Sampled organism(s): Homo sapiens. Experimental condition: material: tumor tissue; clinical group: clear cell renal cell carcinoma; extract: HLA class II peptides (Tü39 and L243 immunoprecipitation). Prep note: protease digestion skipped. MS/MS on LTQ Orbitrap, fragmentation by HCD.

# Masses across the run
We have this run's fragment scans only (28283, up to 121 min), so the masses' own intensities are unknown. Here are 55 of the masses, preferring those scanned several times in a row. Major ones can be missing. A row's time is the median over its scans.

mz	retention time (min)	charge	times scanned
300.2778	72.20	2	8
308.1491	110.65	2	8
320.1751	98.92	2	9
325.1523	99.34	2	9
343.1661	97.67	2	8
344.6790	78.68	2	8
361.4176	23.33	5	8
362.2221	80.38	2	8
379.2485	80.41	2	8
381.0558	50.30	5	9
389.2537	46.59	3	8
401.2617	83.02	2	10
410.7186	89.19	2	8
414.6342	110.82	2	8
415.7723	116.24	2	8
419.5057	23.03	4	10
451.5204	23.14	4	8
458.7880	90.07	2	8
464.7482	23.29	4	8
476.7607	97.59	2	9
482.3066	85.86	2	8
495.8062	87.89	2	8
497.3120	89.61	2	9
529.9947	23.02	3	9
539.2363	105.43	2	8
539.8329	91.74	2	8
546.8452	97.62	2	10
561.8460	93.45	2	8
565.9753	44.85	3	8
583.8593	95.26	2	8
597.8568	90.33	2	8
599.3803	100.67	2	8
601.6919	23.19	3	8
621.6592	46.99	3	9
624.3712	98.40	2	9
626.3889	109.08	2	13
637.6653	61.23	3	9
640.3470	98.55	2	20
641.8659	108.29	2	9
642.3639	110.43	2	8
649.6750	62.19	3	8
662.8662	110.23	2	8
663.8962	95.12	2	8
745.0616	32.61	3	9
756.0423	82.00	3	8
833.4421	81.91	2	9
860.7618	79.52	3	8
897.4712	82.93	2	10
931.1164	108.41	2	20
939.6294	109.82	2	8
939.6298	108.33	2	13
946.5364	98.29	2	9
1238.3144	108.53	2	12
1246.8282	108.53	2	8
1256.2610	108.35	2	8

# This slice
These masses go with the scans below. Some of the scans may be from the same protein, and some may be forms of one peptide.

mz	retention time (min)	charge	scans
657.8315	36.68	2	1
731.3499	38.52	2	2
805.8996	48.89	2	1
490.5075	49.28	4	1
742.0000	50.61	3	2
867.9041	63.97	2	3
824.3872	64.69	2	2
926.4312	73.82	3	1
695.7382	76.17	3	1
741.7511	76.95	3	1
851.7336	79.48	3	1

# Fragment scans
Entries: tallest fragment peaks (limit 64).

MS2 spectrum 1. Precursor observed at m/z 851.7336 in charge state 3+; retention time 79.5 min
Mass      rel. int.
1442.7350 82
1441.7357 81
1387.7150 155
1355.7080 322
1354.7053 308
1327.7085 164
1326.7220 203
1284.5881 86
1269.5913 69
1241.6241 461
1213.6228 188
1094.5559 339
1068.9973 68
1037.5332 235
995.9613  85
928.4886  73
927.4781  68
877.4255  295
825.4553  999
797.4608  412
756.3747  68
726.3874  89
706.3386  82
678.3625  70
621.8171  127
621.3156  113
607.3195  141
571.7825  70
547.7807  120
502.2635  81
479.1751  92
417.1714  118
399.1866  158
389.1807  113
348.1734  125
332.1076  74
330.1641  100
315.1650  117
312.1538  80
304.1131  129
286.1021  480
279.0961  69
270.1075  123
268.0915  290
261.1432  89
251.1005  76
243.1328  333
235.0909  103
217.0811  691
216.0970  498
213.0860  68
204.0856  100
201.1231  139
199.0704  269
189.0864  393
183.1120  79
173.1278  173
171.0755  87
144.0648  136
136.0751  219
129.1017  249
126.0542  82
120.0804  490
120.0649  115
Suggested sequence: DTSLFSDEFKVETSNKVLDYDT, 90%
Source protein: Disintegrin and metalloproteinase domain-containing protein 10 (ADAM10, O14672)
Fragment ions:
y1: 120.0649
imm(F): 120.0804
imm(Y): 136.0751
a2: 189.0864
b2-H2O: 199.0704
b2: 217.0811
y2: 235.0909
b3-H2O: 286.1021
b3: 304.1131
int(VET-H2O): 312.1538
int(VET): 330.1641
int(SDE): 332.1076
b4-H2O: 399.1866
int(FSDE): 479.1751
y13²⁺: 756.3747
y18²⁺: 1068.9973
b11: 1269.5913
y11: 1284.5881
Probably co-isolated: TNVPRASVPDGFLSEL (2+), giving b2 216.0970, y2 261.1432, b3 315.1650, y3 348.1734, b7 726.3874, b8 825.4553, y8 877.4255, b10 1037.5332, b11 1094.5559, b12 1241.6241, b13 1354.7053, y13 1387.7150, b14 1441.7357

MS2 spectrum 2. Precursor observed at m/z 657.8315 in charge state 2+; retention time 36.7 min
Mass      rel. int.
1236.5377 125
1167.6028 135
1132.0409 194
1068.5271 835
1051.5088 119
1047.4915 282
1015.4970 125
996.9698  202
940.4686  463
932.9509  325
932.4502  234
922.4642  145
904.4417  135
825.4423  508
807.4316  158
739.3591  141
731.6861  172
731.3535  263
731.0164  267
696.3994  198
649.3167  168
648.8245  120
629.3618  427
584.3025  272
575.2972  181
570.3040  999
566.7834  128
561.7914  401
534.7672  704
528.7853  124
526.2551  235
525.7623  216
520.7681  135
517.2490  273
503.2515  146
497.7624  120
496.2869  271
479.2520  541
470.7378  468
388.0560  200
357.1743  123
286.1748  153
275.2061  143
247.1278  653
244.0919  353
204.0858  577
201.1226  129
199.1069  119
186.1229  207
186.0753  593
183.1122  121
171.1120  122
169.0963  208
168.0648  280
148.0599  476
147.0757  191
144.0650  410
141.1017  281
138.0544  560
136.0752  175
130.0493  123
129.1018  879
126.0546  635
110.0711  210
Suggested sequence: (-17.03)-QAGKKSLEDQVE, 99%
Source protein: Glucosidase 2 subunit beta (PRKCSH, P14314)
Fragment ions:
y1-H2O: 130.0493
y1: 148.0599
y2: 247.1278
y3-H2O: 357.1743
b9²⁺: 470.7378
b5: 496.2869
b10-H2O²⁺: 525.7623
b10-NH3²⁺: 526.2551
b10²⁺: 534.7672
b11-H2O²⁺: 575.2972
b11²⁺: 584.3025
p-H2O²⁺: 648.8245
p-NH3²⁺: 649.3167
b7: 696.3994
b8-H2O: 807.4316
b8: 825.4423
b9-H2O: 922.4642
b9: 940.4686
b10-NH3: 1051.5088
b10: 1068.5271
b11: 1167.6028

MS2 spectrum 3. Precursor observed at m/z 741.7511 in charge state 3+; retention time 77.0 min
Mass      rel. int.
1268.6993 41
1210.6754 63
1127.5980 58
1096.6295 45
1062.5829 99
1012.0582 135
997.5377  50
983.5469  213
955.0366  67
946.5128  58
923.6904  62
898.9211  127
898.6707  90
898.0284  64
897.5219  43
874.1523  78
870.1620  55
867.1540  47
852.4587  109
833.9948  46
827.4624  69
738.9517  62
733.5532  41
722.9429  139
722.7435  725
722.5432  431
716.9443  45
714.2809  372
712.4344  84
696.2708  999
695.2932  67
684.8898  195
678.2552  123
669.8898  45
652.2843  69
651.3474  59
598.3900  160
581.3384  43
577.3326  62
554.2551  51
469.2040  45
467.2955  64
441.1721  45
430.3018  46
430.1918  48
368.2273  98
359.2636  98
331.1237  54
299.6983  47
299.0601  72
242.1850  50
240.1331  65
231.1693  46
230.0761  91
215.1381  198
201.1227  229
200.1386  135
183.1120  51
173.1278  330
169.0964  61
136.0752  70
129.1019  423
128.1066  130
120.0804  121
Suggested sequence: VTNDGATILKNIGVDNPAAKVL, 99%
Source protein: T-complex protein 1 subunit beta (CCT2, P78371)
Fragment ions:
a2: 173.1278
b2-H2O: 183.1120
b2: 201.1227
y2: 231.1693
int(PAA): 240.1331
y6²⁺: 299.6983
int(TND): 331.1237
y3: 359.2636
int(PAAK): 368.2273
b4: 430.1918
y4: 430.3018
int(PAAKV): 467.2955
b5-H2O: 469.2040
y6: 598.3900
y13²⁺: 669.8898
y7: 712.4344
y8: 827.4624
y18²⁺: 897.5219
y18²⁺ isotope: 898.0284
y19²⁺: 955.0366
y10: 983.5469
y20²⁺: 1012.0582
y21²⁺: 1062.5829
y11: 1096.6295
b11: 1127.5980
y12: 1210.6754

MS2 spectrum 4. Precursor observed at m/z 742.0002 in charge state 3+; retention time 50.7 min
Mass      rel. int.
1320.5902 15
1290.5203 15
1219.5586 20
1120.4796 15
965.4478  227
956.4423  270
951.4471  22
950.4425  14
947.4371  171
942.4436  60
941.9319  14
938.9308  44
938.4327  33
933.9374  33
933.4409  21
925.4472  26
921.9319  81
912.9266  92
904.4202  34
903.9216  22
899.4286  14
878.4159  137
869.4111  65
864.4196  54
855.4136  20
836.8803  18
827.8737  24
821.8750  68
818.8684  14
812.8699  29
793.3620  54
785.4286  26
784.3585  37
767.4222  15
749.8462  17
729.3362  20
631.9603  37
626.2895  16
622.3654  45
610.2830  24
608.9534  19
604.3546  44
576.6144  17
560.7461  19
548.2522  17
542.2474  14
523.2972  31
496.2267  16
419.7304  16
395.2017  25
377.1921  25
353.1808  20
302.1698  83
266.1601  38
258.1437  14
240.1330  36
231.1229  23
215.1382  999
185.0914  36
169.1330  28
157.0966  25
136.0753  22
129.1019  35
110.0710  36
Suggested sequence: SPTSSSRNWTEDMEGGISSPV, 60%
Source protein: Nuclear factor 1 C-type (NFIC, P08651), if the peptide is right
Fragment ions:
a2: 157.0966
b2: 185.0914
y2: 215.1382
a3: 258.1437
y3: 302.1698
y11: 1120.4796

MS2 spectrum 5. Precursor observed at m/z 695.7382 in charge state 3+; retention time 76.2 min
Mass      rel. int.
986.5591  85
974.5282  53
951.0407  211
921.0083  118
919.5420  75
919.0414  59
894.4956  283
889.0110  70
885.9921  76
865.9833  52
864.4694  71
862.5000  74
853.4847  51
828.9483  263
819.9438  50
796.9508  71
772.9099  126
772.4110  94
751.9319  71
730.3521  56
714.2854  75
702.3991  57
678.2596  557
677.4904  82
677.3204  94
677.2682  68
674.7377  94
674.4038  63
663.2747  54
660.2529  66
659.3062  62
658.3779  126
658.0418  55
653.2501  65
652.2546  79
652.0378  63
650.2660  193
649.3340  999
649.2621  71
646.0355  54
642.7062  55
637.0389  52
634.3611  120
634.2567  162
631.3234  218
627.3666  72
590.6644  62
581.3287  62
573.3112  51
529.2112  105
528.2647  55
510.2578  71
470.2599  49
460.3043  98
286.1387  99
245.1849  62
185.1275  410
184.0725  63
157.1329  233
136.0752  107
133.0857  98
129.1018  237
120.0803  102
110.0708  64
Suggested sequence: IAIGDLVKSTLGPKGM(+15.99)DKIL, 90%
Source protein: T-complex protein 1 subunit beta (CCT2, P78371)
Fragment ions:
a2: 157.1329
b2: 185.1275
y2: 245.1849
int(IGD): 286.1387
b5: 470.2599
y18³⁺: 634.3611
y19³⁺: 658.0418
y19³⁺ isotope: 658.3779
p-CH4SO³⁺: 674.4038
p-CH4SO³⁺ isotope: 674.7377
y13²⁺: 702.3991
y14²⁺: 751.9319
y17-CH4SO²⁺: 862.5000
y16²⁺: 865.9833
y17-NH3²⁺: 885.9921
y17²⁺: 894.4956
y18-CH4SO²⁺: 919.0414
y18-CH4SO²⁺ isotope: 919.5420
b18²⁺: 921.0083
y18²⁺: 951.0407
y9: 974.5282
y19²⁺: 986.5591

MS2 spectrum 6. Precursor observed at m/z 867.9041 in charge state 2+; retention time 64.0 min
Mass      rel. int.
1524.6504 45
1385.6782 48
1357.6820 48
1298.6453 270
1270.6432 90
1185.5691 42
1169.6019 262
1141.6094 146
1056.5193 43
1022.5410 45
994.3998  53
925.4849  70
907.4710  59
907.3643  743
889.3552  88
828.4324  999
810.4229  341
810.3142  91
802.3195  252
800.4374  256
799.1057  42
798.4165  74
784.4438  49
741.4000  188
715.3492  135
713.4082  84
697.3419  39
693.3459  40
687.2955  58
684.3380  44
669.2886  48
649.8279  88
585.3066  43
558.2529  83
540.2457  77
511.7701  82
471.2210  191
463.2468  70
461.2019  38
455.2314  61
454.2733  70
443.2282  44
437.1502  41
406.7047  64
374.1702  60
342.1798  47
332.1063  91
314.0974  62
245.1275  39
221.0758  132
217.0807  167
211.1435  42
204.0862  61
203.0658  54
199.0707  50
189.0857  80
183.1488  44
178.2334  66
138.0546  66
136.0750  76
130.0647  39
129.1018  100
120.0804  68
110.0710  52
Suggested sequence: LPSRTWSPPFESEDS, 99%
Source protein: Insulin receptor (INSR, P06213)
Fragment ions:
imm(F): 120.0804
a2: 183.1488
int(ES-CO): 189.0857
int(ES-H2O): 199.0707
y2-H2O: 203.0658
b2: 211.1435
int(ES): 217.0807
y2: 221.0758
int(PF): 245.1275
y3-H2O: 332.1063
int(PPF): 342.1798
int(PFE): 374.1702
y4: 437.1502
b4: 454.2733
int(PFES): 461.2019
b8²⁺: 463.2468
int(PPFE): 471.2210
b9²⁺: 511.7701
int(PPFES): 558.2529
b10²⁺: 585.3066
b11²⁺: 649.8279
b12-H2O²⁺: 684.3380
int(PPFESE): 687.2955
b12²⁺: 693.3459
a6: 713.4082
int(PSRTWS): 715.3492
b6: 741.4000
a7: 800.4374
y7: 810.3142
b7-H2O: 810.4229
b7: 828.4324
y8-H2O: 889.3552
y8: 907.3643
b8-H2O: 907.4710
b8: 925.4849
y9: 994.3998
b9: 1022.5410
a10: 1141.6094
b10: 1169.6019
b11: 1298.6453
a12: 1357.6820
b12: 1385.6782
y13: 1524.6504

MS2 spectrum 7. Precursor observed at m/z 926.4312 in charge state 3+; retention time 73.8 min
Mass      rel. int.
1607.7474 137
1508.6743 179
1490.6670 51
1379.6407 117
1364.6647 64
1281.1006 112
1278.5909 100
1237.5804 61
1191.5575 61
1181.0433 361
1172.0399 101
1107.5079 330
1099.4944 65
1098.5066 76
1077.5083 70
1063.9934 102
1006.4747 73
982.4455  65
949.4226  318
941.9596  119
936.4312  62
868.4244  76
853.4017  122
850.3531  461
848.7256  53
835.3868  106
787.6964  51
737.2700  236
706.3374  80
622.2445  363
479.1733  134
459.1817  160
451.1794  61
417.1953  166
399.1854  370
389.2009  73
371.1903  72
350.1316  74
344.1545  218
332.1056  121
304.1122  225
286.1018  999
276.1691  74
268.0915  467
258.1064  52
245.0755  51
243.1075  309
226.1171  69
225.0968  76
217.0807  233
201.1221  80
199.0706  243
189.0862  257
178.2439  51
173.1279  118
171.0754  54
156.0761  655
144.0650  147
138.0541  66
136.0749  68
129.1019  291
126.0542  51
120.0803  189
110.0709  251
Against scan 1, this peptide measures about 224.09 Da heavier. Shared peaks include scan 1's b2 and b3. Shifted by that mass, divided by the ion's charge: that scan's y1 to 344.1545 (y3 here), y2 to 459.1817 (y4 here), y11 to 1508.6743 (y13 here), y13²⁺ to 868.4244 (y15²⁺ here), y18²⁺ to 1181.0433 (y20²⁺ here).
Suggested sequence: DTSLFSDEFKVETSNKVLDYDTSH, 99%
Source protein: Disintegrin and metalloproteinase domain-containing protein 10 (ADAM10, O14672)
Fragment ions:
imm(H): 110.0709
imm(F): 120.0803
imm(Y): 136.0749
y1: 156.0761
int(SL-CO): 173.1279
a2: 189.0862
b2-H2O: 199.0706
int(SL): 201.1221
b2: 217.0807
y2-H2O: 225.0968
y2: 243.1075
int(DE): 245.0755
int(FK): 276.1691
b3-H2O: 286.1018
b3: 304.1122
int(SDE): 332.1056
y3: 344.1545
int(FSD): 350.1316
a4: 389.2009
b4-H2O: 399.1854
b4: 417.1953
y4: 459.1817
int(FSDE): 479.1733
y5: 622.2445
y6: 737.2700
y7: 850.3531
y15²⁺: 868.4244
y16²⁺: 941.9596
y8: 949.4226
y17²⁺: 1006.4747
y18²⁺: 1063.9934
y9: 1077.5083
y19-H2O²⁺: 1098.5066
y19²⁺: 1107.5079
y20-H2O²⁺: 1172.0399
y20²⁺: 1181.0433
y10: 1191.5575
y21²⁺: 1237.5804
y11: 1278.5909
y22²⁺: 1281.1006
y12: 1379.6407
y13-H2O: 1490.6670
y13: 1508.6743
y14: 1607.7474

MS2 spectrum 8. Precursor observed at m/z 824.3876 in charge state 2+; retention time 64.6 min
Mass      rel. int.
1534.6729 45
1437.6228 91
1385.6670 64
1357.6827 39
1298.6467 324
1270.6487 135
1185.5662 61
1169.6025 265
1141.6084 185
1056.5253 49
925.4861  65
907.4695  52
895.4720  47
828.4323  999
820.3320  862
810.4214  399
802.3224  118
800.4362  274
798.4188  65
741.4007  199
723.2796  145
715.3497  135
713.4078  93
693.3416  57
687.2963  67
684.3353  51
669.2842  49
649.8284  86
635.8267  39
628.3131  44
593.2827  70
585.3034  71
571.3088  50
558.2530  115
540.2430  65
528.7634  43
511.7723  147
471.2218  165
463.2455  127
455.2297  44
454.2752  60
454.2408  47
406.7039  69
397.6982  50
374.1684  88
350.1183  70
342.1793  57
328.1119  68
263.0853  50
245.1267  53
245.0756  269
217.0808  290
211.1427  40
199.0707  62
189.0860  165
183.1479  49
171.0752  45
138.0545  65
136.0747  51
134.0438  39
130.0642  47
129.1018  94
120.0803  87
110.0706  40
Compared with scan 6, this peptide measures about 87.03 Da lighter. Shared peaks include scan 6's b8²⁺, b9²⁺, b10, b10²⁺, b11, b11²⁺, b12 and b12²⁺. Shifted by that mass: that scan's y2 to 134.0438 (y1 here), y4 to 350.1183 (y3 here), y7 to 723.2796 (y6 here), y8 to 820.3320 (y7 here), y13 to 1437.6228 (y12 here).
Suggested sequence: LPSRTWSPPFESED, 99%
Source protein: Insulin receptor (INSR, P06213)
Fragment ions:
imm(F): 120.0803
y1: 134.0438
a2: 183.1479
int(ES-CO): 189.0860
int(ES-H2O): 199.0707
b2: 211.1427
int(ES): 217.0808
y2-H2O: 245.0756
int(PF): 245.1267
y2: 263.0853
int(PPF): 342.1793
y3: 350.1183
int(PFE): 374.1684
b8-H2O²⁺: 454.2408
b4: 454.2752
b8²⁺: 463.2455
int(PPFE): 471.2218
b9²⁺: 511.7723
int(PPFES): 558.2530
b10²⁺: 585.3034
int(PSRTW): 628.3131
b11²⁺: 649.8284
b12-H2O²⁺: 684.3353
int(PPFESE): 687.2963
b12²⁺: 693.3416
a6: 713.4078
int(PSRTWS): 715.3497
y6: 723.2796
b6: 741.4007
a7: 800.4362
y7-H2O: 802.3224
b7-H2O: 810.4214
y7: 820.3320
b7: 828.4323
b8-H2O: 907.4695
b8: 925.4861
a10: 1141.6084
b10: 1169.6025
a11: 1270.6487
b11: 1298.6467
a12: 1357.6827
b12: 1385.6670
y12: 1437.6228
y13: 1534.6729

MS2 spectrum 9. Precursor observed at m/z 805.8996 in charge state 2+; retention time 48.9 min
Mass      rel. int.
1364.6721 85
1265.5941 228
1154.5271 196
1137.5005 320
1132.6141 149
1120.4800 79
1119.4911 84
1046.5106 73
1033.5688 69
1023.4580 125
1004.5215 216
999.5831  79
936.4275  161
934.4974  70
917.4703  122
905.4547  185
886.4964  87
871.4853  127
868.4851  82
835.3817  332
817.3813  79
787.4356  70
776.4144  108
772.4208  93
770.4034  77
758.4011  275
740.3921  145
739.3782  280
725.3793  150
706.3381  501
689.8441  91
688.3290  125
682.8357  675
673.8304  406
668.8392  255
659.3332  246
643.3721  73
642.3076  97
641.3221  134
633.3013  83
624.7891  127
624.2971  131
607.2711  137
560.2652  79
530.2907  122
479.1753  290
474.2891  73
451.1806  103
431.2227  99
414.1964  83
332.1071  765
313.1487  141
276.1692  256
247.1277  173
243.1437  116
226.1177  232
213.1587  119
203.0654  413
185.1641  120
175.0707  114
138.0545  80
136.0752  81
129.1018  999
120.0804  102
Suggested sequence: SDEFKVETSNKVLD, 99%
Source protein: Disintegrin and metalloproteinase domain-containing protein 10 (ADAM10, O14672)
Fragment ions:
imm(F): 120.0804
a2: 175.0707
int(VL-CO): 185.1641
b2: 203.0654
int(VL): 213.1587
int(NK): 243.1437
y2: 247.1277
int(FK): 276.1692
b3: 332.1071
int(TSNK): 431.2227
a4: 451.1806
y4: 474.2891
b4: 479.1753
b5: 607.2711
b11-H2O²⁺: 624.2971
b11-NH3²⁺: 624.7891
b11²⁺: 633.3013
b12-H2O²⁺: 673.8304
b12²⁺: 682.8357
b6-H2O: 688.3290
b6: 706.3381
b13²⁺: 739.3782
y7-H2O: 758.4011
y7: 776.4144
b7: 835.3817
y8: 905.4547
b8: 936.4275
y9: 1004.5215
b9: 1023.4580
b10-H2O: 1119.4911
b10-NH3: 1120.4800
y10: 1132.6141
b10: 1137.5005
b11: 1265.5941
b12: 1364.6721

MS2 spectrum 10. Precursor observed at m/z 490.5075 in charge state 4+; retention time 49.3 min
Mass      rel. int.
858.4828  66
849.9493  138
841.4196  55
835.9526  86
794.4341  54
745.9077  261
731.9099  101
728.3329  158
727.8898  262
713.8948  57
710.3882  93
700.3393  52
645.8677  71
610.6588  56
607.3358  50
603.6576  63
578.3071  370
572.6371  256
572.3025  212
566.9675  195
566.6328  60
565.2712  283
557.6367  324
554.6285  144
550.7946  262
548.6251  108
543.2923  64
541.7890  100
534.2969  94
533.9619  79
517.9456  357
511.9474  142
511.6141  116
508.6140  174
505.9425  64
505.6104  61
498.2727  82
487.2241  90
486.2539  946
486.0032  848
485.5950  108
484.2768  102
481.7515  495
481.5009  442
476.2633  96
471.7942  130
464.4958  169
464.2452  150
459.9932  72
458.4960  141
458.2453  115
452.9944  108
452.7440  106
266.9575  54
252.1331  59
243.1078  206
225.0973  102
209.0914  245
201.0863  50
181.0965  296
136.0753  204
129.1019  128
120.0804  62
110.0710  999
Suggested sequence: EPAERYIKDRTLPFHS, 99%
Source protein: Disintegrin and metalloproteinase domain-containing protein 10 (ADAM10, O14672)
Fragment ions:
imm(H): 110.0710
imm(F): 120.0804
imm(Y): 136.0753
int(AE): 201.0863
b2-H2O: 209.0914
y2-H2O: 225.0973
y2: 243.1078
y15⁴⁺: 458.2453
y15⁴⁺ isotope: 458.4960
p-H2O⁴⁺: 486.0032
p-NH3⁴⁺: 486.2539
y4: 487.2241
y12³⁺: 511.6141
y12³⁺ isotope: 511.9474
y9-H2O²⁺: 541.7890
y9²⁺: 550.7946
y13³⁺: 554.6285
b5-H2O: 565.2712
y14³⁺: 578.3071
y10²⁺: 607.3358
y15³⁺: 610.6588
b12-H2O²⁺: 727.8898
b6-H2O: 728.3329
b7-H2O: 841.4196
b14-H2O²⁺: 849.9493

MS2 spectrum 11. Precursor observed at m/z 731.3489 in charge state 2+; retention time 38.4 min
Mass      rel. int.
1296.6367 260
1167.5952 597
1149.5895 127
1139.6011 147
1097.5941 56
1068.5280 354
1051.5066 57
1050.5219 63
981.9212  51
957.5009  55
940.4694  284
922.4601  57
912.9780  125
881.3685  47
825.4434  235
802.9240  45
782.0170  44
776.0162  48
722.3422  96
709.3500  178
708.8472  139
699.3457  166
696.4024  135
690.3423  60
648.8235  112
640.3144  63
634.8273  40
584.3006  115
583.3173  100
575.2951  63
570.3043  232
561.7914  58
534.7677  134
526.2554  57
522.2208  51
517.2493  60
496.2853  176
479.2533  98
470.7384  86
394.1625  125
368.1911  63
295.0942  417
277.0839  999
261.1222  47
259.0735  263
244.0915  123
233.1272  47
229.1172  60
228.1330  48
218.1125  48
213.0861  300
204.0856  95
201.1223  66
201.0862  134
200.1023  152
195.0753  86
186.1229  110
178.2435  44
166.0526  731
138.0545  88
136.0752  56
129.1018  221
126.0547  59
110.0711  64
Against scan 2, the neutral mass is about 147.03 Da heavier. Shared peaks include that scan's b7, b8, b9, b9²⁺, b10, b10²⁺, b11 and b11²⁺. Shifted by that mass: that scan's y1 to 295.0942 (y2 here), y2 to 394.1625 (y3 here).
Suggested sequence: (-17.03)-QAGKKSLEDQVEM(+15.99), 99%
Source protein: Glucosidase 2 subunit beta (PRKCSH, P14314)
Fragment ions:
y1: 166.0526
int(GK): 186.1229
int(SL): 201.1223
int(QV): 228.1330
int(VE): 229.1172
int(DQ): 244.0915
y2-H2O: 277.0839
y2: 295.0942
b4: 368.1911
y3: 394.1625
b9²⁺: 470.7384
b5: 496.2853
y4: 522.2208
b10-NH3²⁺: 526.2554
b10²⁺: 534.7677
b11-H2O²⁺: 575.2951
b6: 583.3173
b11²⁺: 584.3006
y11²⁺: 640.3144
b12²⁺: 648.8235
b7: 696.4024
p-CH4SO²⁺: 699.3457
p-H2O²⁺: 722.3422
b8: 825.4434
b9-H2O: 922.4601
b9: 940.4694
b10-H2O: 1050.5219
b10-NH3: 1051.5066
b10: 1068.5280
a11: 1139.6011
b11-H2O: 1149.5895
b11: 1167.5952
b12: 1296.6367

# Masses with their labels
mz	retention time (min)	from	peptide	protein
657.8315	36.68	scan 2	(-17.03)-QAGKKSLEDQVE	PRKCSH
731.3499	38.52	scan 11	(-17.03)-QAGKKSLEDQVEM(+15.99)	PRKCSH
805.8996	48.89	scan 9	SDEFKVETSNKVLD	ADAM10
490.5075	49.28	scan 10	EPAERYIKDRTLPFHS	ADAM10
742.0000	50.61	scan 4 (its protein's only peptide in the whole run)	SPTSSSRNWTEDMEGGISSPV (uncertain)	NFIC, if the peptide is right (rests on one peptide)
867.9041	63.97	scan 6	LPSRTWSPPFESEDS	INSR
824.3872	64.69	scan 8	LPSRTWSPPFESED	INSR
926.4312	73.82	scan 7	DTSLFSDEFKVETSNKVLDYDTSH	ADAM10
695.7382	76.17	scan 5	IAIGDLVKSTLGPKGM(+15.99)DKIL	CCT2
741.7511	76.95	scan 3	VTNDGATILKNIGVDNPAAKVL	CCT2
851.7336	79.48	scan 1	DTSLFSDEFKVETSNKVLDYDT	ADAM10

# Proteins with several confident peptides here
- Scans 1, 7, 9 and 10: 4 peptides of Disintegrin and metalloproteinase domain-containing protein 10 (ADAM10, O14672). These scans cover residues 78-101 and 138-153 of its 748 residues.
- Scans 2 and 11: 2 peptides of Glucosidase 2 subunit beta (PRKCSH, P14314). These scans cover residues 163-175 of its 528 residues.
- Scans 3 and 5: 2 peptides of T-complex protein 1 subunit beta (CCT2, P78371). These scans cover residues 33-52 and 63-84 of its 535 residues.
- Scans 6 and 8: 2 peptides of Insulin receptor (INSR, P06213). These scans cover residues 680-694 of its 1382 residues.